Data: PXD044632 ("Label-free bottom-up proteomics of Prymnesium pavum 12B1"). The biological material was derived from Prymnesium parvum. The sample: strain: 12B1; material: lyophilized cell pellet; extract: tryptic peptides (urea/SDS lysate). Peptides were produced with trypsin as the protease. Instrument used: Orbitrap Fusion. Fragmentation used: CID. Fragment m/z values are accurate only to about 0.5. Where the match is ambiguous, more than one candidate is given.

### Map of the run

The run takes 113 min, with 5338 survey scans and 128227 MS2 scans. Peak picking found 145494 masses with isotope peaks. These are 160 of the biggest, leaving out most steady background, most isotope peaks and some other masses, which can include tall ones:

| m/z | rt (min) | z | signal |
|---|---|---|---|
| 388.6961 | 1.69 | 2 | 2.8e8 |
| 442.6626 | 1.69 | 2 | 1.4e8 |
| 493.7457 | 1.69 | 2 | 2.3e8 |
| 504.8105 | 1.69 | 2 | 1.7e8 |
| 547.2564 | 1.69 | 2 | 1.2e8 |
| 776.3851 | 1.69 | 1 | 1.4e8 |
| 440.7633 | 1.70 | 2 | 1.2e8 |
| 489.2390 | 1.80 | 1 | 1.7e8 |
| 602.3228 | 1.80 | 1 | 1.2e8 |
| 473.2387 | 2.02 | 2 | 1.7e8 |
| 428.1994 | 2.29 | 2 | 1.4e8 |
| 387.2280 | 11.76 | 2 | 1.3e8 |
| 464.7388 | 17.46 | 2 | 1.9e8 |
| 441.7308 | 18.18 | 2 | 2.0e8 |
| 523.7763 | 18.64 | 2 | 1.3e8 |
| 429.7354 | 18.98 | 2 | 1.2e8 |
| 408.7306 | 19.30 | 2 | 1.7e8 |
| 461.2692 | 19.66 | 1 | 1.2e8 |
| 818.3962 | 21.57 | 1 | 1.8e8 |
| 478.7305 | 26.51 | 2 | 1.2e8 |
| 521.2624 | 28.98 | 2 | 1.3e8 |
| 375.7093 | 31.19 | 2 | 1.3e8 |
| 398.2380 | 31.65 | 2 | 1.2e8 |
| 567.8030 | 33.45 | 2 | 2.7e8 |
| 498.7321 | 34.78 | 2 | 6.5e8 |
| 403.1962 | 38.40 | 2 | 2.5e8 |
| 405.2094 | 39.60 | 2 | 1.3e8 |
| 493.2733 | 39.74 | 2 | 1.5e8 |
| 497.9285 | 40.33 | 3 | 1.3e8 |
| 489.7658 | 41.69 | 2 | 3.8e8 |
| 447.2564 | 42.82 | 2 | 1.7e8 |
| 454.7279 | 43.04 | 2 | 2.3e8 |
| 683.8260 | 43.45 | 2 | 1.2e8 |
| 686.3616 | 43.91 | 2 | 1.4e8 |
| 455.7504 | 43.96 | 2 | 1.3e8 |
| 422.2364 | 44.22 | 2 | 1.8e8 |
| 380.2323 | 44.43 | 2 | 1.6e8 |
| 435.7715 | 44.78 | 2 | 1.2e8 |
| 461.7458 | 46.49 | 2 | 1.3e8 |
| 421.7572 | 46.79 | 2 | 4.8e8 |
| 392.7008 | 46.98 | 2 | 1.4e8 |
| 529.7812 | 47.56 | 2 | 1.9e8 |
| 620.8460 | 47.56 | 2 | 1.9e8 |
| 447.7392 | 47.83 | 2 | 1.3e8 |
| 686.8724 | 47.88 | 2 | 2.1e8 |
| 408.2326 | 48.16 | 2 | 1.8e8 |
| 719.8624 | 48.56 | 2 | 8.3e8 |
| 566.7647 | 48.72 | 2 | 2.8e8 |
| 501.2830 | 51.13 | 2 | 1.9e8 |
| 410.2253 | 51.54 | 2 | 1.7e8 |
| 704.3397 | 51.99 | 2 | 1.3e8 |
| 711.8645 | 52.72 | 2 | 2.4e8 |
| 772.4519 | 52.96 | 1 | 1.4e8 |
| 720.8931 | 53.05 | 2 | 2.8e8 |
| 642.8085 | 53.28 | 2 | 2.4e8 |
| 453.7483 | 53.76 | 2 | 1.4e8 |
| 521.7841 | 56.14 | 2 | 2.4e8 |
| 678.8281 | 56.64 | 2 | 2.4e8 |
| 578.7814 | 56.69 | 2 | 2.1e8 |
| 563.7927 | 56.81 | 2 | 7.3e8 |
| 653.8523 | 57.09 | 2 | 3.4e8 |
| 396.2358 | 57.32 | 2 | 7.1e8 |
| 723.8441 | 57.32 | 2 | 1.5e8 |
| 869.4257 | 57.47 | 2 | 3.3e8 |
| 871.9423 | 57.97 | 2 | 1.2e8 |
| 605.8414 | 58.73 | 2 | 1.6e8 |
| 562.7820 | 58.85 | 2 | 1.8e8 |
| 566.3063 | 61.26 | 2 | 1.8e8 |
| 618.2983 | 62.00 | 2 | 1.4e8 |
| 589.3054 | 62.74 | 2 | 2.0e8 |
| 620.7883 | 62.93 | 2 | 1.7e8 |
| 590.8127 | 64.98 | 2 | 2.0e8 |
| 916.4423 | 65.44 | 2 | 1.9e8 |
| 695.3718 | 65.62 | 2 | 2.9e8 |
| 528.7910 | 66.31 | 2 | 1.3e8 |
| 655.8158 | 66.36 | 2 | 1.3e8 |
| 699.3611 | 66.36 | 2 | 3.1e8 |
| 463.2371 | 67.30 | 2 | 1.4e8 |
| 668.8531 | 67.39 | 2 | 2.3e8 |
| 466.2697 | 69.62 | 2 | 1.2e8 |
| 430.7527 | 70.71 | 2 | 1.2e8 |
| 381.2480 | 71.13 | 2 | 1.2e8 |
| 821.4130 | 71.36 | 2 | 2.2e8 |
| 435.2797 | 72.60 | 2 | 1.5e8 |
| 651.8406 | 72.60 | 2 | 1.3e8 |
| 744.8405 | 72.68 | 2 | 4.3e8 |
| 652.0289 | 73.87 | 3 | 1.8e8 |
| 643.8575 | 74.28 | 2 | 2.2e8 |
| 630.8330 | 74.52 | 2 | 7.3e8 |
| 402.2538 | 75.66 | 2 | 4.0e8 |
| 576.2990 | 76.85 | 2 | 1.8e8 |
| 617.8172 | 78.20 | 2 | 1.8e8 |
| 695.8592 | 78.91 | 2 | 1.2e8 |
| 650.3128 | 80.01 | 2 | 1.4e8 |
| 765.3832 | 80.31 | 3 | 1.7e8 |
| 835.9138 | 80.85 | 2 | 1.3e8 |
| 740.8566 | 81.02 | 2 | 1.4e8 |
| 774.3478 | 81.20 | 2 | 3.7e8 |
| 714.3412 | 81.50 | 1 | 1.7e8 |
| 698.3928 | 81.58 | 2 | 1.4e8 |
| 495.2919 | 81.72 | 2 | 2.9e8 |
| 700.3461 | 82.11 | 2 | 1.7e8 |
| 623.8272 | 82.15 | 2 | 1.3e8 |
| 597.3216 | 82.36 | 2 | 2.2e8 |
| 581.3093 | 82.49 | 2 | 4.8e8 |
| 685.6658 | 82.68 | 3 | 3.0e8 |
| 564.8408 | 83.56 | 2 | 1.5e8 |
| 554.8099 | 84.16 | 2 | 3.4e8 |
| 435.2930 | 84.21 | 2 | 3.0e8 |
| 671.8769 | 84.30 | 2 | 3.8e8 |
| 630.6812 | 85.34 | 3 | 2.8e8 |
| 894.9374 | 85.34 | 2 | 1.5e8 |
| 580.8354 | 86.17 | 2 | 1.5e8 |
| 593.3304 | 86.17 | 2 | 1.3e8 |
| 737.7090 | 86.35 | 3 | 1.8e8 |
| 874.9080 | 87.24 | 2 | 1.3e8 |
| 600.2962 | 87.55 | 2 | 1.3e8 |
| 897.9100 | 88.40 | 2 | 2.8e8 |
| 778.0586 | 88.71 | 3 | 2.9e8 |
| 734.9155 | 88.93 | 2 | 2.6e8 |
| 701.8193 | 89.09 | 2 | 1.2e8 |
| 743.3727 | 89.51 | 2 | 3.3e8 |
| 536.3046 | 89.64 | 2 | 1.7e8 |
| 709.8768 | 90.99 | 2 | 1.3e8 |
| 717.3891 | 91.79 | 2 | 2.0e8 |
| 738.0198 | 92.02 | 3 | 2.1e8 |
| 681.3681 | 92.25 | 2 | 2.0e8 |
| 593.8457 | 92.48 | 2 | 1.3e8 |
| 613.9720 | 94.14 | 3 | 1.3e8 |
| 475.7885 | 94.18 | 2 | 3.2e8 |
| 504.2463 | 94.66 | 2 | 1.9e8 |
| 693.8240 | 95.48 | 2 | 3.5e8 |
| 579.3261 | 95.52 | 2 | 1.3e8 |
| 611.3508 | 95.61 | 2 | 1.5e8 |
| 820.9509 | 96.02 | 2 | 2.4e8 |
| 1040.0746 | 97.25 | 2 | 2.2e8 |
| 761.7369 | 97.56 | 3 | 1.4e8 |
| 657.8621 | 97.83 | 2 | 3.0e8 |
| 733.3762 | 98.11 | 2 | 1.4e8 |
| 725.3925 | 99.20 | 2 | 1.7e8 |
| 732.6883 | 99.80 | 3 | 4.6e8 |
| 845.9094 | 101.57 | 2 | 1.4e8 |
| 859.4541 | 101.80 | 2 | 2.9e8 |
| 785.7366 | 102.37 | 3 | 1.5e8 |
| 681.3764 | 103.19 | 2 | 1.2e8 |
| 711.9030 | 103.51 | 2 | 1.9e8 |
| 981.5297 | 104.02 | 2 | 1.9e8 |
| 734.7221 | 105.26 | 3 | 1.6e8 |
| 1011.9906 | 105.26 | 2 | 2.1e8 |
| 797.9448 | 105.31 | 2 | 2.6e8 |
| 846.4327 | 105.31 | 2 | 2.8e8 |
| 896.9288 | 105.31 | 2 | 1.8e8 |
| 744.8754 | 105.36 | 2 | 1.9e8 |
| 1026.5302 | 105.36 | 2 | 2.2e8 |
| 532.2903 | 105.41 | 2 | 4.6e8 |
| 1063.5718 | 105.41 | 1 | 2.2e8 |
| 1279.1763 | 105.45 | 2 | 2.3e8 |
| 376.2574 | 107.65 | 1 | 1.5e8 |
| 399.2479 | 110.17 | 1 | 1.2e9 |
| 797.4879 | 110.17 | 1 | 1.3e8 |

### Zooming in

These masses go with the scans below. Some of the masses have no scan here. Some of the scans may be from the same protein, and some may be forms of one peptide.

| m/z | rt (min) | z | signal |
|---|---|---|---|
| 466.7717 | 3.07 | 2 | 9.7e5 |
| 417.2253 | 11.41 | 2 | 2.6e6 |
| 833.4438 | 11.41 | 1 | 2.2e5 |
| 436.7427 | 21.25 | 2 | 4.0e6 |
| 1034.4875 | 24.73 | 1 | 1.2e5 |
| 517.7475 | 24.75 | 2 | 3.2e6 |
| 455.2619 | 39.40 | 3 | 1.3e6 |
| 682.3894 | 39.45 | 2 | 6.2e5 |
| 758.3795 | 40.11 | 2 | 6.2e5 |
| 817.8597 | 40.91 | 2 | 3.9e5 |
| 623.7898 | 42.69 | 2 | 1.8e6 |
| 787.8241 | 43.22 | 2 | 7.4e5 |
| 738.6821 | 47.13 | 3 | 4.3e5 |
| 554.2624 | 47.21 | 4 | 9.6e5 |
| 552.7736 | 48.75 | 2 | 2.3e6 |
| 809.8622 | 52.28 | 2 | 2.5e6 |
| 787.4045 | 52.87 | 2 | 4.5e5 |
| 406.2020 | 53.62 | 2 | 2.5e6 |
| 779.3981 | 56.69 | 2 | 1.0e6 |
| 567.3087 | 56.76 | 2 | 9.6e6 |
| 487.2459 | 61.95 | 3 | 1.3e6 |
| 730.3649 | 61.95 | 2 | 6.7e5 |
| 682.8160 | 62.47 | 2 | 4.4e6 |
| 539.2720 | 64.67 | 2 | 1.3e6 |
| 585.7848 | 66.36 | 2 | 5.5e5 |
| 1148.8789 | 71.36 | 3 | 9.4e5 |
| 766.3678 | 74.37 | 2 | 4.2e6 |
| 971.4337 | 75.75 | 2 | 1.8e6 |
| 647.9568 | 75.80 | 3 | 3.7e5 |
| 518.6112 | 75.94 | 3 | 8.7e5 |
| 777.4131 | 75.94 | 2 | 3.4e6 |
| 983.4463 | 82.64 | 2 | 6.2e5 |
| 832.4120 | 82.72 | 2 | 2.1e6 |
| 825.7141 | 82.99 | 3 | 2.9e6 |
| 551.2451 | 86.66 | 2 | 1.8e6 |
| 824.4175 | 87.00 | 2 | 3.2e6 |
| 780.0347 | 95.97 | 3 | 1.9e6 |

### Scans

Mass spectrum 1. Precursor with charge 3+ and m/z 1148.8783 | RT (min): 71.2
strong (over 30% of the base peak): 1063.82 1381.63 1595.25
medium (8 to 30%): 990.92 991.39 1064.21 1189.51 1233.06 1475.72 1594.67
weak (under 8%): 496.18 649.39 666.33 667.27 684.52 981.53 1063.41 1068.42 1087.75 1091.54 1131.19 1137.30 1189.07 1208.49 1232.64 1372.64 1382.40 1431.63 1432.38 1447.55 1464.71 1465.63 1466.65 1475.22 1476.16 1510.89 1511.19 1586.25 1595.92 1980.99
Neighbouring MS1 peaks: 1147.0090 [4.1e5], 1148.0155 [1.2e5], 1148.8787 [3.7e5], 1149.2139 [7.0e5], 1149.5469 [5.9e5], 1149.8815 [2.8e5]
Fragment matches:
  1980.99 y19
  991.39 y19++
  1189.51 y23++
  1233.06 y24++ +S
  1381.63 y27++ +PEA
  1431.63 y28++ +T
  1475.22 y29++ +S
  1510.89 y30++ +A
  1595.25 y32++ +PA
  1063.82 y32+++
  496.18 b6
  684.52 b8 +ST
  981.53 b11 +PEA
  1068.42 b12 +S
  1464.71 b16
  666.33 b8-H2O
  667.27 b8-NH3
  1447.55 b16-NH3
  1465.63 b16 M+1
Proposed peptide: NAAPAASTPEASPVAEPPVETTNAESHVEAEAATK
Confidence in the match: low, 60%
Alternative assignments: none in contention

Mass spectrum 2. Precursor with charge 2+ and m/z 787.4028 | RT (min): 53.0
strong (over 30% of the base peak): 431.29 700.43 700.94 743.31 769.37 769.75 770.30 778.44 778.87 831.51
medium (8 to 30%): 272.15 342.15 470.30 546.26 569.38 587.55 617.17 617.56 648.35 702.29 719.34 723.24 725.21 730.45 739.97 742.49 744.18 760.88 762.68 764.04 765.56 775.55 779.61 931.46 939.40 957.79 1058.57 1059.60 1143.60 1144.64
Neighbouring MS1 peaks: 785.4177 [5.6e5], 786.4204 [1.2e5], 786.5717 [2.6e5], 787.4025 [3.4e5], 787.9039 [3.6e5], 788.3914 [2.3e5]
Fragment matches:
  431.29 y4
  546.26 y5 +D
  730.45 y7 +LA
  831.51 y8 +T
  1058.57 y10 +KV
  587.55 y11++ +D
  700.43 y13++ +PE
  272.15 b3 +SSP
  743.31 b7
  1143.60 b11
  778.44 p-H2O++
  744.18 b7 M+1
  1144.64 b11 M+1
Proposed peptide: SSPEDKVTLADGLNK
Confidence in the match: high, 99%
Alternative assignments: none in contention

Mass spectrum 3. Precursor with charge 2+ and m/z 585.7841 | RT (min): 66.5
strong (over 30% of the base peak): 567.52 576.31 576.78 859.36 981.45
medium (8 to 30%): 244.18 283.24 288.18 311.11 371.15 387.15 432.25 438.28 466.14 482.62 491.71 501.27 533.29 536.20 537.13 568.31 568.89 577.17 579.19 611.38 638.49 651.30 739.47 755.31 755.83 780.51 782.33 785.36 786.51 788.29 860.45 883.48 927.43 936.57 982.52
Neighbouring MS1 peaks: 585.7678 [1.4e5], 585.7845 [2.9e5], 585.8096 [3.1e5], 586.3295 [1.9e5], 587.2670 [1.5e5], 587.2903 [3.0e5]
Fragment matches:
  438.28 y3 +YQK
  537.13 y4 +V
  638.49 y5 +T
  739.47 y6 +T
  981.45 y8 +EI
  432.25 b3 +[Acetyl]-M[Oxidation]EI
  533.29 b4 +T
  576.31 p-H2O++
  982.52 y8 M+1
Proposed peptide: [Acetyl]-M[Oxidation]EITTVYQK
Confidence in the match: fairly high, 90%
Alternative assignments: none in contention

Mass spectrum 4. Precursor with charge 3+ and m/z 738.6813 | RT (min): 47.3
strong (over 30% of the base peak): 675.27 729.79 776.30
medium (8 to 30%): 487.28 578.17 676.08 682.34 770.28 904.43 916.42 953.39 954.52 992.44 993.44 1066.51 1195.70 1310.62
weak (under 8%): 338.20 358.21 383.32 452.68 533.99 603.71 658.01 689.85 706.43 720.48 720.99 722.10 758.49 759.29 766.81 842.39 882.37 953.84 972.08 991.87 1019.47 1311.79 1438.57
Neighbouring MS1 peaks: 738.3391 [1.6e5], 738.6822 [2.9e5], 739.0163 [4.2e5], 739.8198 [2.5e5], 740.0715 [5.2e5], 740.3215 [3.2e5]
Fragment matches:
  578.17 y5
  675.27 y6 +P
  338.20 y6++
  776.30 y7 +T
  904.43 y8 +K
  452.68 y8++
  1019.47 y9 +D
  766.81 y14++
  916.42 y17++ +PSD
  383.32 b3 +RPE
  682.34 b6 +PSD
  882.37 b8 +SL
  953.39 b9 +A
  1066.51 b10 +L
  533.99 b10++
  1195.70 b11 +E
  1310.62 b12 +D
  1438.57 b13 +K
  770.28 b14++ +T
  992.44 b18++
  759.29 y7-NH3
  972.08 y18-H2O++
  676.08 y6 M+1
  1311.79 b12 M+1
Proposed peptide: RPEPSDSLALEDKTPGC[Carbamidomethyl]EGR
Confidence in the match: high, 99%
Alternative assignments: none in contention

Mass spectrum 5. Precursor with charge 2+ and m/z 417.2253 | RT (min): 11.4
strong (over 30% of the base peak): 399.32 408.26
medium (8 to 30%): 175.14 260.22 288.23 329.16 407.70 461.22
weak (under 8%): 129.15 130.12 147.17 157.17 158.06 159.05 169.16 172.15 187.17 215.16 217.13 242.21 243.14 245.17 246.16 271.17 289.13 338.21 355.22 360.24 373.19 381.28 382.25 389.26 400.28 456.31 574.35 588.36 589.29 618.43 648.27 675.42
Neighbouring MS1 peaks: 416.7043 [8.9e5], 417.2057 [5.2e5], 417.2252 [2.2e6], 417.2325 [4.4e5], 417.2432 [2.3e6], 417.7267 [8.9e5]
Fragment matches:
  175.14 y1 +R
  360.24 y3 +AN
  461.22 y4 +T
  574.35 y5 +L
  675.42 y6 +T
  338.21 y6++
  159.05 b2 +TG
  260.22 b3 +T
  373.19 b4 +L
  157.17 y1-H2O
  271.17 y2-H2O
  329.16 y6-H2O++
  242.21 b3-H2O
  355.22 b4-H2O
  456.31 b5-H2O
  408.26 p-H2O++
Proposed peptide: TGTLTANR
Confidence in the match: high, 99%
Alternative assignments: none in contention

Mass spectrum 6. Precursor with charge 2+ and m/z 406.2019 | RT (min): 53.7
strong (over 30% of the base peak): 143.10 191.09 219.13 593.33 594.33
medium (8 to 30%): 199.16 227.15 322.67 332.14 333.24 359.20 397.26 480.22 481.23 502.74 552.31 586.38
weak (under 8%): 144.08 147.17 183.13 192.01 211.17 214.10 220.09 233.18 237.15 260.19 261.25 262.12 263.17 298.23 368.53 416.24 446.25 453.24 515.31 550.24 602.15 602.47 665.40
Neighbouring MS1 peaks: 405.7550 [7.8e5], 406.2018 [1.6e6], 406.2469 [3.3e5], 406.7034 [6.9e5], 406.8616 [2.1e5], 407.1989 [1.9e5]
Fragment matches:
  147.17 y1 +K
  262.12 y2 +D
  480.22 y4 +FA
  593.33 y5 +L
  219.13 b2 +SM
  332.14 b3 +L
  550.24 b5 +FA
  665.40 b6 +D
  191.09 a2
  397.26 p-H2O++
  481.23 y4 M+1
  594.33 y5 M+1
Proposed peptide: SMLFADK
Confidence in the match: high, 99%
Alternative assignments: none in contention

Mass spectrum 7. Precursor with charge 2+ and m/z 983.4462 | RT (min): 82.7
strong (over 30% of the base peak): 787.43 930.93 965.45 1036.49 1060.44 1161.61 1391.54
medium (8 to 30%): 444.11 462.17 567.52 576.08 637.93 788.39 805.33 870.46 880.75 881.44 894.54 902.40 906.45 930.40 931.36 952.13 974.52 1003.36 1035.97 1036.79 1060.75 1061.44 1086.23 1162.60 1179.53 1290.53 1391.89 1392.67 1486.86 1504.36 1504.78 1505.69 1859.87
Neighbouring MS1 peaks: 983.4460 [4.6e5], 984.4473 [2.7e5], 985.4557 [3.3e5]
Fragment matches:
  787.43 y7
  902.40 y8 +D
  1003.36 y9 +T
  1060.44 y10 +G
  1161.61 y11 +T
  1290.53 y12 +E
  1391.54 y13 +T
  805.33 b7
  906.45 b8 +T
  1179.53 b11 +GTD
  894.54 y17-H2O++
  1036.49 a10
  444.11 b4-H2O or y4-H2O
  462.17 y4 or b4
  1486.86 b14-H2O or y14-H2O
  1504.78 y14 or b14
  974.52 p-H2O++
  788.39 y7 M+1
  1162.60 y11 M+1
Proposed peptide: C[Carbamidomethyl]TSILTETGTDPLDEEGK
Confidence in the match: high, 99%
Alternative assignments: none in contention

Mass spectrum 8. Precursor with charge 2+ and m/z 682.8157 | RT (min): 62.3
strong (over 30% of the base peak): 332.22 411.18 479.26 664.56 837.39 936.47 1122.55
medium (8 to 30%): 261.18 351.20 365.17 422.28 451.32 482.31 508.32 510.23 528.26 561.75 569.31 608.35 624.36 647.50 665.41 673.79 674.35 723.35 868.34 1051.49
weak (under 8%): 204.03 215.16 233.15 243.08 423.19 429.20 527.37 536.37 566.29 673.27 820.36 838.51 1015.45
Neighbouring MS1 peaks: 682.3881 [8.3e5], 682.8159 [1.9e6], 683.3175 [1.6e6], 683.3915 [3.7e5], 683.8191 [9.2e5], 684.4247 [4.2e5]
Fragment matches:
  261.18 y2 +NK
  332.22 y3 +A
  479.26 y4 +F
  608.35 y5 +E
  723.35 y6 +D
  837.39 y7 +N
  936.47 y8 +V
  1051.49 y9 +D
  1122.55 y10 +A
  561.75 y10++
  429.20 b4
  528.26 b5 +V
  820.36 y7-NH3
  411.18 b4-H2O
  510.23 b5-H2O
  624.36 b6-H2O
  868.34 b8-H2O
  1015.45 b9-H2O
  215.16 a2
  673.79 p-H2O++
  838.51 y7 M+1
Proposed peptide: ELADVNDEFANK
Confidence in the match: high, 99%
Alternative assignments: none in contention

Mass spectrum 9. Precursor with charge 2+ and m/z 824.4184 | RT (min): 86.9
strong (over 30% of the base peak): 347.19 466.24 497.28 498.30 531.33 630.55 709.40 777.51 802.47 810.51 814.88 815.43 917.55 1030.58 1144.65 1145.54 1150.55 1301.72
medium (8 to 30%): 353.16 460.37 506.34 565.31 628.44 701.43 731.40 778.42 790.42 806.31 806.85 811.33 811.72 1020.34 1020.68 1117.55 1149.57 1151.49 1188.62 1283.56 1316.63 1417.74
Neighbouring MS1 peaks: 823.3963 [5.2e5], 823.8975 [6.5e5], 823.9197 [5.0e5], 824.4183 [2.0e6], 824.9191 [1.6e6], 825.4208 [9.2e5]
Fragment matches:
  347.19 y3 +ATR
  460.37 y4 +I
  531.33 y5 +A
  701.43 y7 +AV
  802.47 y8 +T
  917.55 y9 +D
  1030.58 y10 +L
  1144.65 y11 +N
  1316.63 y13 +GD
  1417.74 y14 +T
  709.40 y14++
  731.40 b7
  1117.55 b11
  1188.62 b12 +A
  1301.72 b13 +I
  1283.56 b13-H2O
  630.55 y6 or y12++
  815.43 p-H2O++
Proposed peptide: MVTGDNLDTAVAIATR
Confidence in the match: high, 99%
Alternative assignments: none in contention

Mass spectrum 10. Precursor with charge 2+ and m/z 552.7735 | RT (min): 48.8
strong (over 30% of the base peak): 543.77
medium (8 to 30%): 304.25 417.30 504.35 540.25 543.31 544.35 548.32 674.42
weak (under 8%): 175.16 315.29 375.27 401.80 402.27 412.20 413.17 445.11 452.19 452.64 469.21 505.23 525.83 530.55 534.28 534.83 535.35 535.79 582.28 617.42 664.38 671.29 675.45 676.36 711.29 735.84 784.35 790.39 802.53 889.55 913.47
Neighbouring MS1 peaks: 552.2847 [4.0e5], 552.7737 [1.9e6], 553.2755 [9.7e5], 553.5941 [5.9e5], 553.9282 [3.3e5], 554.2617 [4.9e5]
Fragment matches:
  175.16 y1 +R
  304.25 y2 +E
  417.30 y3 +L
  548.32 y4 +M
  676.36 y5 +Q
  790.39 y6 +N
  889.55 y7 +V
  412.20 b4-NH3
  540.25 b5-NH3
  671.29 b6-NH3
  784.35 b7-NH3
  913.47 b8-NH3
  543.77 p-H2O++
Proposed peptide: QSVNQMLER
Confidence in the match: high, 99%
Alternative assignments: none in contention

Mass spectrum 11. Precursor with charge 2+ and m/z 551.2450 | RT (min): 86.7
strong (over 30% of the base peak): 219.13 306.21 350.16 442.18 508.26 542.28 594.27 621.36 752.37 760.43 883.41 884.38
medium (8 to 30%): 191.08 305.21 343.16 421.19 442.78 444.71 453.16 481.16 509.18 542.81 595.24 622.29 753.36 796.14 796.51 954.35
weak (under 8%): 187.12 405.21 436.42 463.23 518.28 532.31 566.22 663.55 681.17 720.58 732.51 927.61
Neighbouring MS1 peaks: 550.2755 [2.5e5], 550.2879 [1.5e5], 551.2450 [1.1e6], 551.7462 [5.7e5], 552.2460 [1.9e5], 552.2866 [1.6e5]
Fragment matches:
  306.21 y2 +MR
  421.19 y3 +D
  508.26 y4 +S
  621.36 y5 +L
  752.37 y6 +M
  883.41 y7 +M
  442.18 y7++
  954.35 y8 +A
  219.13 b2 +FA
  350.16 b3 +M
  481.16 b4 +M
  594.27 b5 +L
  463.23 b4-H2O
  191.08 a2
  566.22 a5
  542.28 p-H2O++
  509.18 y4 M+1
  595.24 b5 M+1
  622.29 y5 M+1
  753.36 y6 M+1
  884.38 y7 M+1
Proposed peptide: FAMMLSDMR
Confidence in the match: high, 99%
Alternative assignments: none in contention

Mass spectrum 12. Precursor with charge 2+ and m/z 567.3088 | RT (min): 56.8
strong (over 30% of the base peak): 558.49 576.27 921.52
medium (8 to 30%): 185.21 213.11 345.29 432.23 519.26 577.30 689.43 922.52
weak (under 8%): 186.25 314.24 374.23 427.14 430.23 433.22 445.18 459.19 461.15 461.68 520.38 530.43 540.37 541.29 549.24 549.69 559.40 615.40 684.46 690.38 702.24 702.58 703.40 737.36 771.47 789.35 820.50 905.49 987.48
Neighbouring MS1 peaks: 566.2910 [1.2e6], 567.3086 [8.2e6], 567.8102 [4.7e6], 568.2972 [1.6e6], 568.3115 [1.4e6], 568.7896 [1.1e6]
Fragment matches:
  345.29 y3 +PTK
  432.23 y4 +S
  519.26 y5 +S
  576.27 y6 +G
  689.43 y7 +L
  820.50 y8 +M
  921.52 y9 +T
  213.11 b2 +LV
  314.24 b3 +T
  445.18 b4 +M
  615.40 b6 +LG
  702.24 b7 +S
  789.35 b8 +S
  987.48 b10 +PT
  427.14 b4-H2O
  540.37 b5-H2O
  684.46 b7-H2O
  771.47 b8-H2O
  185.21 a2
  530.43 a5
  558.49 p-H2O++
  433.22 y4 M+1
  520.38 y5 M+1
  541.29 b5-H2O M+1
  577.30 y6 M+1
  690.38 y7 M+1
  922.52 y9 M+1
Proposed peptide: LVTMLGSSPTK
Confidence in the match: fairly high, 90%
Alternative assignments: none in contention

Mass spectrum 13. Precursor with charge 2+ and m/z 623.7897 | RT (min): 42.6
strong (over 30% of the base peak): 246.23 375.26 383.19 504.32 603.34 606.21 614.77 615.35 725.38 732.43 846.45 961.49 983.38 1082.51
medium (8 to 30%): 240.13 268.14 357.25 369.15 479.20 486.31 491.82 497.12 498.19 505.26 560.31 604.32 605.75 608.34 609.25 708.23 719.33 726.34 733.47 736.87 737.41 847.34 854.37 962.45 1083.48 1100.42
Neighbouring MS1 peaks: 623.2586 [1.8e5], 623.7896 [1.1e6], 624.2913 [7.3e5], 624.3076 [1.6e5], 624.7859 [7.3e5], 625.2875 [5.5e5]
Fragment matches:
  246.23 y2 +VK
  375.26 y3 +E
  504.32 y4 +E
  603.34 y5 +V
  732.43 y6 +E
  846.45 y7 +N
  961.49 y8 +D
  1100.42 b10
  357.25 y3-H2O
  486.31 y4-H2O
  268.14 b3-H2O
  383.19 b4-H2O
  725.38 b7-H2O
  854.37 b8-H2O
  1082.51 b10-H2O
  614.77 p-H2O++
  505.26 y4 M+1
  604.32 y5 M+1
  733.47 y6 M+1
  847.34 y7 M+1
  962.45 y8 M+1
Proposed peptide: EGVDNEVEEVK
Confidence in the match: high, 99%
Alternative assignments: none in contention

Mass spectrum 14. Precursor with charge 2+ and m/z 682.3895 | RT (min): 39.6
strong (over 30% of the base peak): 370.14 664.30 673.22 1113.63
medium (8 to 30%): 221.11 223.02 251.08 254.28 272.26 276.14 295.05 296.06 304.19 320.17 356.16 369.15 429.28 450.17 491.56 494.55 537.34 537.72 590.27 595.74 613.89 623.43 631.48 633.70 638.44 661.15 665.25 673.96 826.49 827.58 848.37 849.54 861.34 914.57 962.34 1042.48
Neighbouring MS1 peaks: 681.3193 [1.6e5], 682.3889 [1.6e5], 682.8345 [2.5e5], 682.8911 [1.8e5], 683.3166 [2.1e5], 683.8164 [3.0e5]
Fragment matches:
  276.14 y2 +TR
  914.57 y8
  1042.48 y9 +Q
  1113.63 y10 +A
  613.89 y11++ +I
  251.08 b2 +HI
  450.17 b4 +AQ
  304.19 b3-H2O
  223.02 a2
  673.22 p-H2O++
Proposed peptide: HIAQQQGLVITR
Confidence in the match: high, 99%
Alternative assignments: none in contention

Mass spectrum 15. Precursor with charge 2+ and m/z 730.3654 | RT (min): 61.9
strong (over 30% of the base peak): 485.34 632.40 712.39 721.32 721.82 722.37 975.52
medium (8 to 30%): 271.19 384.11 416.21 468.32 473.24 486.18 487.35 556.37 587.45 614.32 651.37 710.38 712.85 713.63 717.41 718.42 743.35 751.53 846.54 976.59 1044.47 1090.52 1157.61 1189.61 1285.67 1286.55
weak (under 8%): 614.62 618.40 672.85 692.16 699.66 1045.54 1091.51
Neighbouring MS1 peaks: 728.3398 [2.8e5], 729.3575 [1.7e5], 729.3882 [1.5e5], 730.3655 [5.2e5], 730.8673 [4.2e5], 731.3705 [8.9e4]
Fragment matches:
  416.21 y3 +LQR
  487.35 y4 +A
  618.40 y5 +M
  717.41 y6 +V
  846.54 y7 +E
  975.52 y8 +E
  1090.52 y9 +D
  1189.61 y10 +V
  271.19 b2 +NR
  485.34 b4 +VD
  614.32 b5 +E
  743.35 b6 +E
  1044.47 b9 +VMA
  1157.61 b10 +L
  1285.67 b11 +Q
  468.32 b4-NH3
  721.82 p-H2O++
  486.18 b4 M+1
  718.42 y6 M+1
  976.59 y8 M+1
  1045.54 b9 M+1
  1091.51 y9 M+1
  1286.55 b11 M+1
Proposed peptide: NRVDEEVMALQR
Confidence in the match: high, 99%
Alternative assignments: none in contention

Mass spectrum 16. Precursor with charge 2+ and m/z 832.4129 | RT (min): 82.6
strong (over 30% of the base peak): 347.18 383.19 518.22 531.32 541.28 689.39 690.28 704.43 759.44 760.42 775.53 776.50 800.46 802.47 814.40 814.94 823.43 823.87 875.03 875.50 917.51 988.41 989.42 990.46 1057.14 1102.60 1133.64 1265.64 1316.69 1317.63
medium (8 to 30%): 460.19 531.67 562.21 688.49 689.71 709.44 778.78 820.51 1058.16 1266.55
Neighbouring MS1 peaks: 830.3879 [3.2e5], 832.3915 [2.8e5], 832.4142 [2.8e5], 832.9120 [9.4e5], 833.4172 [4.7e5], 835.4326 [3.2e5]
Against scan 9, the neutral mass is about 15.99 Da heavier. Shared peaks include scan 9's y3, y4, y5, y8, y9, y13 and y14++. Moved by the same mass: that scan's b11 to 1133.64, b13 to 1317.63.
Fragment matches:
  347.18 y3 +ATR
  460.19 y4 +I
  531.32 y5 +A
  802.47 y8 +TAV
  917.51 y9 +D
  1316.69 y13
  709.44 y14++ +T
  1133.64 b11
  1317.63 b13 +AI
  823.43 p-H2O++
Proposed peptide: M[Oxidation]VTGDNLDTAVAIATR
Confidence in the match: fairly high, 90%
Alternative assignments: none in contention

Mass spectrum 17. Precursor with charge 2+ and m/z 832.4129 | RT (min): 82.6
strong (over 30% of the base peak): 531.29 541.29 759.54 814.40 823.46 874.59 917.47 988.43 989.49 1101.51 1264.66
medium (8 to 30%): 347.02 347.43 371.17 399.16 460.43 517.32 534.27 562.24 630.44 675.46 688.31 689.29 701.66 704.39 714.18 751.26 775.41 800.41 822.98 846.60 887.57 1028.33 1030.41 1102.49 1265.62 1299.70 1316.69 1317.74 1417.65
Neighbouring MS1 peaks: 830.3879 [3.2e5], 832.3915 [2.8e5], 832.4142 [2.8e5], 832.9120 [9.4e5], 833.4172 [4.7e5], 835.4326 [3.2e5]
Same precursor as scan 16 and at about the same time. Recurring here: that scan's y4, y5, y9 and y13.
Fragment matches:
  460.43 y4
  531.29 y5 +A
  630.44 y6 +V
  917.47 y9 +DTA
  1316.69 y13
  1417.65 y14 +T
  1299.70 y13-NH3 or b13-H2O
  823.46 p-H2O++
  1317.74 y13 M+1
Proposed peptide: M[Oxidation]VTGDNLDTAVAIATR
Confidence in the match: high, 98%
Alternative assignments: none in contention

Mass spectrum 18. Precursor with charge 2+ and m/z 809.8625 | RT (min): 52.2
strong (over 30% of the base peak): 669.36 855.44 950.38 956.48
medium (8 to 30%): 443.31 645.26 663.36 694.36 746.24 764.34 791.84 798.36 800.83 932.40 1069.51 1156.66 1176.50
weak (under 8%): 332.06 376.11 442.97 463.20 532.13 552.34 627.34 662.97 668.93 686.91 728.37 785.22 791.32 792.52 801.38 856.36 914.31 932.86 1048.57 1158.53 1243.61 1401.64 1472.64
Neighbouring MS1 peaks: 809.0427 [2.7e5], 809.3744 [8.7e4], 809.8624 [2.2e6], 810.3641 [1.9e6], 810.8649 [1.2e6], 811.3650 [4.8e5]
Fragment matches:
  443.31 y4
  669.36 y6 +PE
  798.36 y7 +E
  855.44 y8 +G
  956.48 y9 +T
  1069.51 y10 +L
  1156.66 y11 +S
  1243.61 y12 +S
  686.91 y13++ +E
  376.11 b3 +MDE
  463.20 b4 +S
  663.36 b6 +SL
  764.34 b7 +T
  950.38 b9 +GE
  1176.50 b11 +PE
  1401.64 b13 +PQ
  1472.64 b14 +A
  532.13 b5-H2O
  645.26 b6-H2O
  746.24 b7-H2O
  932.40 b9-H2O
  1158.53 b11-H2O
  800.83 p-H2O++
  856.36 y8 M+1
Proposed peptide: MDESSLTGEPEPQAK
Confidence in the match: high, 99%
Alternative assignments: none in contention

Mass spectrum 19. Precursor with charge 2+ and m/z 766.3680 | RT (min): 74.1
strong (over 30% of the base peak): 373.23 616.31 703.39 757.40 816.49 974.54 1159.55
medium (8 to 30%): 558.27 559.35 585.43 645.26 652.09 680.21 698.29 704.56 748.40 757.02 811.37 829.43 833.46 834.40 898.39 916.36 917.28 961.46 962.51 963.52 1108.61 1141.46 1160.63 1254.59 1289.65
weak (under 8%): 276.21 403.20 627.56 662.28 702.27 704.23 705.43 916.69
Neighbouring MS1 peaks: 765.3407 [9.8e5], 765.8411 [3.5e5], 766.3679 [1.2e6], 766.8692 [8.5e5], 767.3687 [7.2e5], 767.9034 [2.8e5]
Fragment matches:
  276.21 y2 +TR
  373.23 y3 +P
  559.35 y4 +W
  616.31 y5 +G
  703.39 y6 +S
  816.49 y7 +L
  974.54 y9 +GT
  1160.63 y11 +GE
  1289.65 y12 +E
  645.26 y12++
  558.27 b5
  829.43 b8 +GTL
  916.36 b9 +S
  1159.55 b11 +GW
  698.29 b7-H2O
  811.37 b8-H2O
  898.39 b9-H2O
  1141.46 b11-H2O
  757.40 p-H2O++
  704.23 y6 M+1
Proposed peptide: IEEGEGTLSGWPTR
Confidence in the match: high, 99%
Alternative assignments: none in contention

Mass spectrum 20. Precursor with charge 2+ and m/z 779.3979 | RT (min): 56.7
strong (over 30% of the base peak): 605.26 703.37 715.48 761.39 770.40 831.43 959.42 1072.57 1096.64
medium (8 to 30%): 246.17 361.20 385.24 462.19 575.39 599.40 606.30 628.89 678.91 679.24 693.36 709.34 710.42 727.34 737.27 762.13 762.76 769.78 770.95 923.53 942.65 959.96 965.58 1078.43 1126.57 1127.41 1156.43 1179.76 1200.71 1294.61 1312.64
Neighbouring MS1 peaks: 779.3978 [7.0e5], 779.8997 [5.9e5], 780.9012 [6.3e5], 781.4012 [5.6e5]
Fragment matches:
  246.17 y2 +AR
  361.20 y3 +D
  462.19 y4 +T
  575.39 y5 +L
  703.37 y6 +Q
  831.43 y7 +Q
  959.42 y8 +Q
  1072.57 y9 +L
  1200.71 y10 +Q
  693.36 y12++ +GQ
  599.40 b6
  727.34 b7 +Q
  1096.64 b10 +QQL
  1312.64 b12 +TD
  709.34 b7-H2O
  710.42 b7-NH3
  965.58 b9-H2O
  1294.61 b12-H2O
  770.40 p-H2O++
Proposed peptide: ATGQQLQQQLTDAR
Confidence in the match: high, 99%
Alternative assignments: none in contention

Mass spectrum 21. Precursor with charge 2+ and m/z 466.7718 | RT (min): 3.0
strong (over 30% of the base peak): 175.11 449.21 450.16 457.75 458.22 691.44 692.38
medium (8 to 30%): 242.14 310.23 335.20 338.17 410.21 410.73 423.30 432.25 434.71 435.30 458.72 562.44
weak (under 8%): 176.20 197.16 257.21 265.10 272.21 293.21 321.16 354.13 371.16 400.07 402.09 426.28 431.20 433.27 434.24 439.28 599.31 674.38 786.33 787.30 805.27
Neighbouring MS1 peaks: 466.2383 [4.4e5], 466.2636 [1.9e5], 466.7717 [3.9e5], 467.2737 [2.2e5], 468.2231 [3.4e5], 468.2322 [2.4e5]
Fragment matches:
  335.20 y3 +STK
  562.44 y5 +QV
  691.44 y6 +E
  410.21 y7++ +K
  242.14 b2 +LK
  371.16 b3 +E
  786.33 b7
  674.38 y6-NH3
  354.13 b3-NH3
  458.22 p-H2O++
  692.38 y6 M+1
Proposed peptide: LKEQVSTK
Confidence in the match: high, 99%
Alternative assignments: none in contention

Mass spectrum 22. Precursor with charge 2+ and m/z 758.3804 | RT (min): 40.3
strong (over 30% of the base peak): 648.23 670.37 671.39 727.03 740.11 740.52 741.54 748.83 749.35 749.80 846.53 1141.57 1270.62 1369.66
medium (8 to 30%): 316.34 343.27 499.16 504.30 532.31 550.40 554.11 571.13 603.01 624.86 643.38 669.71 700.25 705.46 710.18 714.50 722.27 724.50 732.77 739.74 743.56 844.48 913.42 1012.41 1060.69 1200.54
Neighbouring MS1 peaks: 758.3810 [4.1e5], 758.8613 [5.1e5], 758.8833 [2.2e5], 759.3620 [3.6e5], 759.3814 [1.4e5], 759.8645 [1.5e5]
Compared with scan 13, the neutral mass is about 269.18 Da heavier. Shared peaks include that scan's y4 and y7. Moved by the same mass: scan 13's b10 to 1369.66 (b12 here).
Fragment matches:
  504.30 y4
  846.53 y7 +NEV
  1060.69 y9 +VD
  670.37 b6
  913.42 b8 +NE
  1012.41 b9 +V
  1141.57 b10 +E
  1270.62 b11 +E
  1369.66 b12 +V
  550.40 y10-H2O++
  749.35 p-H2O++
  671.39 b6 M+1
Proposed peptide: LREGVDNEVEEVK
Confidence in the match: high, 99%
Alternative assignments: none in contention

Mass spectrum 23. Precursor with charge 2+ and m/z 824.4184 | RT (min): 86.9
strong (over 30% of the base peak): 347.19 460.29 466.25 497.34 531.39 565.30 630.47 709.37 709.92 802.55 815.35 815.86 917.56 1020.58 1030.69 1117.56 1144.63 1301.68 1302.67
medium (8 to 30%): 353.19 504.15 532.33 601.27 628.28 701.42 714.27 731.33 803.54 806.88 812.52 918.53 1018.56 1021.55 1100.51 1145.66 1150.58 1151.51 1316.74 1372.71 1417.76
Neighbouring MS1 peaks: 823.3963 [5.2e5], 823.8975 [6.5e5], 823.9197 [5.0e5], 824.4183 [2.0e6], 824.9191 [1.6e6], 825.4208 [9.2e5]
The same precursor as scan 9 and at about the same time. Recurring here: that scan's y7, y8, y9, y10, y11, y13, y14 and y14++.
Fragment matches:
  347.19 y3 +ATR
  460.29 y4 +I
  531.39 y5 +A
  630.47 y6 +V
  701.42 y7 +A
  802.55 y8 +T
  917.56 y9 +D
  1030.69 y10 +L
  1144.63 y11 +N
  1316.74 y13 +GD
  1417.76 y14 +T
  709.37 y14++
  504.15 b5
  731.33 b7 +NL
  1018.56 b10 +DTA
  1117.56 b11 +V
  1301.68 b13 +AI
  1372.71 b14 +A
  601.27 b6-NH3
  714.27 b7-NH3
  1100.51 b11-NH3
  815.35 p-H2O++
  532.33 y5 M+1
  803.54 y8 M+1
  918.53 y9 M+1
  1145.66 y11 M+1
  1302.67 b13 M+1
Proposed peptide: MVTGDNLDTAVAIATR
Confidence in the match: high, 99%
Alternative assignments: none in contention

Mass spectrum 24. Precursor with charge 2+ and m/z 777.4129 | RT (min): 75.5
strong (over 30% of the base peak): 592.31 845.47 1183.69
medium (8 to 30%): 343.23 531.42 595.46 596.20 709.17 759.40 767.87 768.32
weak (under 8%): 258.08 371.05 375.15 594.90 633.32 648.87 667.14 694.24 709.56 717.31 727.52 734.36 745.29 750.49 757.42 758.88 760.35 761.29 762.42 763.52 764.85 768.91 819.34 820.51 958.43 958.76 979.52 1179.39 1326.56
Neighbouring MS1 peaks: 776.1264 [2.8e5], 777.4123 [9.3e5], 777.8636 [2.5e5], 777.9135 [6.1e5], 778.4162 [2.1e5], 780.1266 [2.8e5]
Fragment matches:
  375.15 y3 +TVR
  531.42 y5 +GV
  717.31 y7 +GE
  845.47 y9 +AG
  958.43 y10 +I
  1183.69 y12 +PQ
  592.31 y12++
  648.87 y13++ +L
  258.08 b3 +GEA
  371.05 b4 +L
  596.20 b6 +PQ
  709.17 b7 +I
  1179.39 b13
  757.42 y8-NH3
  763.52 b8-NH3
  819.34 b9-H2O
  820.51 b9-NH3
  343.23 a4
  768.32 p-H2O++
Proposed peptide: GEALPQIAGGEGVTVR
Confidence in the match: fairly high, 90%
Alternative assignments: none in contention

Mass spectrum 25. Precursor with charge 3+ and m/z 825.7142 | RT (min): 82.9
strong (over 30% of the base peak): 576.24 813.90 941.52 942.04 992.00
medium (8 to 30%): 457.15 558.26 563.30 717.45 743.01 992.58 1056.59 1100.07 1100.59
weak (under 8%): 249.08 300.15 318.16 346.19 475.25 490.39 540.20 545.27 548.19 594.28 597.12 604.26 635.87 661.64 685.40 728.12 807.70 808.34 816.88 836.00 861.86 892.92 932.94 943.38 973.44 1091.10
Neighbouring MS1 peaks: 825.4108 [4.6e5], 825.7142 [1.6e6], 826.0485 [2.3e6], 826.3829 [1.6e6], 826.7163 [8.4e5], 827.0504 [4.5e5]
Fragment matches:
  490.39 y5
  604.26 y6 +N
  717.45 y7 +L
  635.87 y12++
  685.40 y13++ +V
  743.01 y14++ +D
  892.92 y16++ +NW
  941.52 y17++ +P
  992.00 y18++ +T
  1056.59 y19++ +E
  1100.07 y20++ +S
  594.28 b5
  1091.10 y20-H2O++
  475.25 b4-H2O
  973.44 b8-H2O
  249.08 a2
  576.24 b5-H2O or y11-H2O++
Proposed peptide: EFSETPNWDVTHESVLNANGTK
Confidence in the match: high, 99%
Alternative assignments: none in contention

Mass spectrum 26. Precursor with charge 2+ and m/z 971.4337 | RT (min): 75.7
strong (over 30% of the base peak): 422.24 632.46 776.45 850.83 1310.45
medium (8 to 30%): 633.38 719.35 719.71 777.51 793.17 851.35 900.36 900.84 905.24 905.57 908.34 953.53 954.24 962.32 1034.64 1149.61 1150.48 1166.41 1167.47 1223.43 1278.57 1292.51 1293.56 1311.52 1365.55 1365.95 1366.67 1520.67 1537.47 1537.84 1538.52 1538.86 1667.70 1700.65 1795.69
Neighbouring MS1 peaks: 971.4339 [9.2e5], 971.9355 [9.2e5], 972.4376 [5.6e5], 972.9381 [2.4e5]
Fragment matches:
  422.24 y3 +FQK
  632.46 y5 +PL
  719.35 y6 +S
  776.45 y7 +G
  905.57 y8 +E
  1034.64 y9 +E
  1149.61 y10 +D
  1278.57 y11 +E
  1365.55 y12 +S
  1537.84 y14 +GD
  1700.65 y15 +Y
  850.83 y15++
  900.36 y16++ +V
  793.17 b8
  908.34 b9 +D
  1166.41 b11 +EE
  1223.43 b12 +G
  1310.45 b13 +S
  1520.67 b15 +PL
  1667.70 b16 +F
  1795.69 b17 +Q
  1292.51 b13-H2O
  962.32 p-H2O++
  633.38 y5 M+1
  777.51 y7 M+1
  1150.48 y10 M+1
  1167.47 b11 M+1
  1293.56 b13-H2O M+1
  1311.52 b13 M+1
Proposed peptide: AAVYGDSEDEEGSPLFQK
Confidence in the match: high, 99%
Alternative assignments: none in contention

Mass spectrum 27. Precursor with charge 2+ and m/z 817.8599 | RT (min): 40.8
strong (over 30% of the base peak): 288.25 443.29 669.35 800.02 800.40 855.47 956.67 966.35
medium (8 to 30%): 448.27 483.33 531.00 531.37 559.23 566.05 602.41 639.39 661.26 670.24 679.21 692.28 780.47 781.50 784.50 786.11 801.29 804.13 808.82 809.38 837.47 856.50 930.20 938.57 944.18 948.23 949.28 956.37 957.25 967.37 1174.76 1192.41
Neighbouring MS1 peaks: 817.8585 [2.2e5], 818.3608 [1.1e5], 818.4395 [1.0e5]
Compared with scan 18, this peptide measures about 15.99 Da heavier. Recurring here: scan 18's y4, y6, y8 and y9. Shifted by that mass: scan 18's b6 to 679.21, b9 to 966.35, b11 to 1192.41.
Fragment matches:
  443.29 y4
  669.35 y6 +PE
  855.47 y8 +GE
  956.67 y9 +T
  566.05 b5
  679.21 b6 +L
  966.35 b9 +TGE
  1192.41 b11 +PE
  661.26 b6-H2O
  780.47 y7-H2O or b7
  837.47 y8-H2O or b8
  808.82 p-H2O++
  670.24 y6 M+1
  856.50 y8 M+1
  967.37 b9 M+1
Proposed peptide: M[Oxidation]DESSLTGEPEPQAK
Confidence in the match: fairly high, 90%
Alternative assignments: none in contention

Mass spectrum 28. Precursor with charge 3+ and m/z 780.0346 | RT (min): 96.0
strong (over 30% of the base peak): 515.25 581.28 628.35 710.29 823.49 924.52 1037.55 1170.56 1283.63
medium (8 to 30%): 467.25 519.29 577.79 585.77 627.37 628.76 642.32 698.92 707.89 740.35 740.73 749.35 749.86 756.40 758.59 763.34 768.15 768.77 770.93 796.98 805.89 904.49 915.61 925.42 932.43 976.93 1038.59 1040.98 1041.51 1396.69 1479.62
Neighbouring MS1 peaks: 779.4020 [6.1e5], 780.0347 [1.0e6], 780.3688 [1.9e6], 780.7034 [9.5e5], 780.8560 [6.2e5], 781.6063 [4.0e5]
Fragment matches:
  467.25 y3 +YER
  581.28 y4 +N
  710.29 y5 +E
  823.49 y6 +I
  924.52 y7 +T
  1037.55 y8 +I
  519.29 y8++
  976.93 y16++
  1040.98 y18++ +GA
  707.89 b13++
  758.59 b14++ +T
  585.77 b11-H2O++
  1283.63 b12-H2O
  642.32 b12-H2O++
  1396.69 b13-H2O
  698.92 b13-H2O++
  749.35 b14-H2O++
  805.89 b15-H2O++
  925.42 y7 M+1
  1038.59 y8 M+1
Proposed peptide: EQGATDDDLKDIITIENYER
Confidence in the match: fairly high, 90%
Alternative assignments: none in contention

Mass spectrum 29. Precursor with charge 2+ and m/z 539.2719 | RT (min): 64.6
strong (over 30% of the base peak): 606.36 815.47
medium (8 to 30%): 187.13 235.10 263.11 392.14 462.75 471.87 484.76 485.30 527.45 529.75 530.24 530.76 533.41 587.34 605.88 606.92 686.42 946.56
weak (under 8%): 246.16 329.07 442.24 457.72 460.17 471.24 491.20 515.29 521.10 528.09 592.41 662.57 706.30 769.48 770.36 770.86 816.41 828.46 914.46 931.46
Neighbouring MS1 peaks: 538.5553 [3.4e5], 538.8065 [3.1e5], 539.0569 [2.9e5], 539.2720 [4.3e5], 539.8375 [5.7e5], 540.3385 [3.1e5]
Fragment matches:
  246.16 y2 +VK
  587.34 y5 +NNL
  686.42 y6 +V
  815.47 y7 +E
  946.56 y8 +M
  263.11 b2 +MM
  392.14 b3 +E
  491.20 b4 +V
  931.46 b8
  914.46 b8-NH3
  235.10 a2
  530.24 p-H2O++
  816.41 y7 M+1
Proposed peptide: MMEVNNLVK
Confidence in the match: high, 99%
Alternative assignments: none in contention

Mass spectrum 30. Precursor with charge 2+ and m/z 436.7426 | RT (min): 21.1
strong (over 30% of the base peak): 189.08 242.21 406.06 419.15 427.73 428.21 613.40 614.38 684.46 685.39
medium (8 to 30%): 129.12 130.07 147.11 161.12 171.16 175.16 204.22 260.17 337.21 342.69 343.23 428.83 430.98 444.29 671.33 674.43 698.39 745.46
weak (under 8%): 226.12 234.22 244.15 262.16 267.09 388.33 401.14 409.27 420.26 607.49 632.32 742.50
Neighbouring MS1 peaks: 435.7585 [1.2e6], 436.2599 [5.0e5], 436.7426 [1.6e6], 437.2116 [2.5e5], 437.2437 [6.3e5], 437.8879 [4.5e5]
Fragment matches:
  147.11 y1 +K
  204.22 y2 +G
  388.33 y4 +LA
  613.40 y6 +PQ
  684.46 y7 +A
  342.69 y7++
  189.08 b2 +TS
  260.17 b3 +A
  129.12 y1-H2O
  171.16 b2-H2O
  242.21 b3-H2O
  161.12 a2
  698.39 a8
  427.73 p-H2O++
  614.38 y6 M+1
  685.39 y7 M+1
Proposed peptide: TSAPQLAGK
Confidence in the match: high, 99%
Alternative assignments: none in contention

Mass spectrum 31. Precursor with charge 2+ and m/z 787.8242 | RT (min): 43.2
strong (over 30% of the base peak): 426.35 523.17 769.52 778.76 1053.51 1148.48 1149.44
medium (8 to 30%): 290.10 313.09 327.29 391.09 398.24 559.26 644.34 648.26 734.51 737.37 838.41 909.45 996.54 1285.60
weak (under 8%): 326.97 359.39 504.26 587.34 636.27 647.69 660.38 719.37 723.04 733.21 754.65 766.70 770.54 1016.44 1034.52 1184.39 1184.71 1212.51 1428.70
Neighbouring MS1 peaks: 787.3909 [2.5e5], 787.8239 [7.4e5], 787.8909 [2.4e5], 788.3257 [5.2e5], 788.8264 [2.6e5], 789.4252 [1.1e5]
Fragment matches:
  523.17 y4
  636.27 y5 +I
  909.45 y8 +ATT
  996.54 y9 +S
  1053.51 y10 +G
  1184.71 y11 +M
  1285.60 y12 +T
  290.10 b2 +C[Carbamidomethyl]E
  391.09 b3 +T
  1212.51 b11
  1428.70 b13 +TD
  504.26 b4-H2O
  648.26 b6-H2O
  1034.52 b10-H2O
  737.37 y6 or b7
  838.41 y7 or b8
  778.76 p-H2O++
Proposed peptide: C[Carbamidomethyl]ETMGSATTIC[Carbamidomethyl]TDK
Confidence in the match: high, 99%
Alternative assignments: none in contention

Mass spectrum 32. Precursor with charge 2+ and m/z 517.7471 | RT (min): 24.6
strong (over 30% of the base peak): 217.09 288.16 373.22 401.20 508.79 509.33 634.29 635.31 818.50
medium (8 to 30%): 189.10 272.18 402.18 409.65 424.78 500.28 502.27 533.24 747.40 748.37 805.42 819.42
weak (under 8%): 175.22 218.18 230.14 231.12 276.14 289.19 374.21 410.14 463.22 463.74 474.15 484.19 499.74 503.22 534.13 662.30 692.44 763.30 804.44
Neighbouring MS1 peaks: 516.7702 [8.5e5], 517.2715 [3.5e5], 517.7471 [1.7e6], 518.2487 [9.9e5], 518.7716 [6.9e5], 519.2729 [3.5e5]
Fragment matches:
  175.22 y1 +R
  272.18 y2 +P
  373.22 y3 +T
  533.24 y4 +C[Carbamidomethyl]
  634.29 y5 +T
  747.40 y6 +I
  818.50 y7 +A
  409.65 y7++
  217.09 b2 +SE
  288.16 b3 +A
  401.20 b4 +I
  502.27 b5 +T
  662.30 b6 +C[Carbamidomethyl]
  763.30 b7 +T
  484.19 b5-H2O
  189.10 a2
  508.79 p-H2O++
  402.18 b4 M+1
  503.22 b5 M+1
  534.13 y4 M+1
  635.31 y5 M+1
  748.37 y6 M+1
  819.42 y7 M+1
Proposed peptide: SEAITC[Carbamidomethyl]TPR
Confidence in the match: high, 99%
Alternative assignments: none in contention

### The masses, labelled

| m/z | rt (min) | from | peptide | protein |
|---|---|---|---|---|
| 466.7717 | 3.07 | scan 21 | LKEQVSTK | Cation-transporting P-type ATPase N-terminal domain-containing protein (A0AB34IM98) |
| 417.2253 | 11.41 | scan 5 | TGTLTANR | Cation-transporting P-type ATPase N-terminal domain-containing protein (A0AB34IM98) |
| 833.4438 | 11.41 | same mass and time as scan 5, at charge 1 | TGTLTANR | Cation-transporting P-type ATPase N-terminal domain-containing protein (A0AB34IM98) |
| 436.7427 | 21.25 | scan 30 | TSAPQLAGK | peptidylprolyl isomerase (A0AB34K159) |
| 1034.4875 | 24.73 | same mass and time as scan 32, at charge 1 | SEAITC[Carbamidomethyl]TPR | peptidylprolyl isomerase (A0AB34K159) |
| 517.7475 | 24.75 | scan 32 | SEAITC[Carbamidomethyl]TPR | peptidylprolyl isomerase (A0AB34K159) |
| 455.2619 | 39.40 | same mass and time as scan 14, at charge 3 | HIAQQQGLVITR | peptidylprolyl isomerase (A0AB34K159) |
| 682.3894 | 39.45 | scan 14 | HIAQQQGLVITR | peptidylprolyl isomerase (A0AB34K159) |
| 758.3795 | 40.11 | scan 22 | LREGVDNEVEEVK | peptidylprolyl isomerase (A0AB34K159) |
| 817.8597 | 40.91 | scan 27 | M[Oxidation]DESSLTGEPEPQAK | Cation-transporting P-type ATPase N-terminal domain-containing protein (A0AB34IM98) |
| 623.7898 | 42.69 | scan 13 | EGVDNEVEEVK | peptidylprolyl isomerase (A0AB34K159) |
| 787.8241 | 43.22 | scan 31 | C[Carbamidomethyl]ETMGSATTIC[Carbamidomethyl]TDK | Cation-transporting P-type ATPase N-terminal domain-containing protein (A0AB34IM98) |
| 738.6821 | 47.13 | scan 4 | RPEPSDSLALEDKTPGC[Carbamidomethyl]EGR | Dynein intermediate chain (A0AB34JN29) |
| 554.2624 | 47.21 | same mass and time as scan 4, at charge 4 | RPEPSDSLALEDKTPGC[Carbamidomethyl]EGR | Dynein intermediate chain (A0AB34JN29) |
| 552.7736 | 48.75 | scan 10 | QSVNQMLER | Dynein intermediate chain (A0AB34JN29) |
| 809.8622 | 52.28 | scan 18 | MDESSLTGEPEPQAK | Cation-transporting P-type ATPase N-terminal domain-containing protein (A0AB34IM98) |
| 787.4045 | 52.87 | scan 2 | SSPEDKVTLADGLNK | Cation-transporting P-type ATPase N-terminal domain-containing protein (A0AB34IM98) |
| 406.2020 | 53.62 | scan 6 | SMLFADK | Cation-transporting P-type ATPase N-terminal domain-containing protein (A0AB34IM98) |
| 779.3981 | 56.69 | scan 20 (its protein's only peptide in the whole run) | ATGQQLQQQLTDAR | MICOS complex subunit (A0AB34J9C3) (rests on one peptide) |
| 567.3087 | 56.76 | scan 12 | LVTMLGSSPTK | Cation-transporting P-type ATPase N-terminal domain-containing protein (A0AB34IM98) |
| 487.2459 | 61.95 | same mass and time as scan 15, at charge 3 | NRVDEEVMALQR | peptidylprolyl isomerase (A0AB34K159) |
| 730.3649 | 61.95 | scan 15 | NRVDEEVMALQR | peptidylprolyl isomerase (A0AB34K159) |
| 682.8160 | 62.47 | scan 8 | ELADVNDEFANK | peptidylprolyl isomerase (A0AB34K159) |
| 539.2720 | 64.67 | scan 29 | MMEVNNLVK | Cation-transporting P-type ATPase N-terminal domain-containing protein (A0AB34IM98) |
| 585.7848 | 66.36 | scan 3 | [Acetyl]-M[Oxidation]EITTVYQK | Dynein intermediate chain (A0AB34JN29) |
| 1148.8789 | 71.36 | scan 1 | NAAPAASTPEASPVAEPPVETTNAESHVEAEAATK (uncertain) | peptidylprolyl isomerase (A0AB34K159), if the peptide is right |
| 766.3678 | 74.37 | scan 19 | IEEGEGTLSGWPTR | Cation-transporting P-type ATPase N-terminal domain-containing protein (A0AB34IM98) |
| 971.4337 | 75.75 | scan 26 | AAVYGDSEDEEGSPLFQK | Cation-transporting P-type ATPase N-terminal domain-containing protein (A0AB34IM98) |
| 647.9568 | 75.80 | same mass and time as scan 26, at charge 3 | AAVYGDSEDEEGSPLFQK | Cation-transporting P-type ATPase N-terminal domain-containing protein (A0AB34IM98) |
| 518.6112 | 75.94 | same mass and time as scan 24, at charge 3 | GEALPQIAGGEGVTVR | peptidylprolyl isomerase (A0AB34K159) |
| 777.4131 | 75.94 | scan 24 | GEALPQIAGGEGVTVR | peptidylprolyl isomerase (A0AB34K159) |
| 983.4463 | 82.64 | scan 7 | C[Carbamidomethyl]TSILTETGTDPLDEEGK | Cation-transporting P-type ATPase N-terminal domain-containing protein (A0AB34IM98) |
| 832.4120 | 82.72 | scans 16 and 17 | M[Oxidation]VTGDNLDTAVAIATR | Cation-transporting P-type ATPase N-terminal domain-containing protein (A0AB34IM98) |
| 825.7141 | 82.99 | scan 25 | EFSETPNWDVTHESVLNANGTK | Cation-transporting P-type ATPase N-terminal domain-containing protein (A0AB34IM98) |
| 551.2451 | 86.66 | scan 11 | FAMMLSDMR | peptidylprolyl isomerase (A0AB34K159) |
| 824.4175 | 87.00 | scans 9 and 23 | MVTGDNLDTAVAIATR | Cation-transporting P-type ATPase N-terminal domain-containing protein (A0AB34IM98) |
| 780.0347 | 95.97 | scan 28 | EQGATDDDLKDIITIENYER | peptidylprolyl isomerase (A0AB34K159) |

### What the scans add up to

- Scans 2, 5, 6, 7, 9, 12, 16, 17, 18, 19, 21, 23, 25, 26, 27, 29 and 31: 13 peptides of Cation-transporting P-type ATPase N-terminal domain-containing protein (AB1Y20_012742, A0AB34IM98). These scans cover residues 10-23, 50-60, 214-228, 265-282, 354-362, 367-388, 413-420, 526-543, 568-589, 629-644 and 713-734 of its 1106 residues.
- Scans 3, 4 and 10: 3 peptides of Dynein intermediate chain (AB1Y20_017405, A0AB34JN29). These scans cover residues 1-9, 297-316 and 494-502 of its 567 residues.
- Scans 8, 11, 13, 14, 15, 22, 24, 28, 30 and 32: 10 peptides of peptidylprolyl isomerase (AB1Y20_015325, A0AB34K159). These scans cover residues 48-56, 241-256, 289-297, 312-323, 337-349, 384-412 and 433-456 of its 590 residues. Scan 1 may belong here too.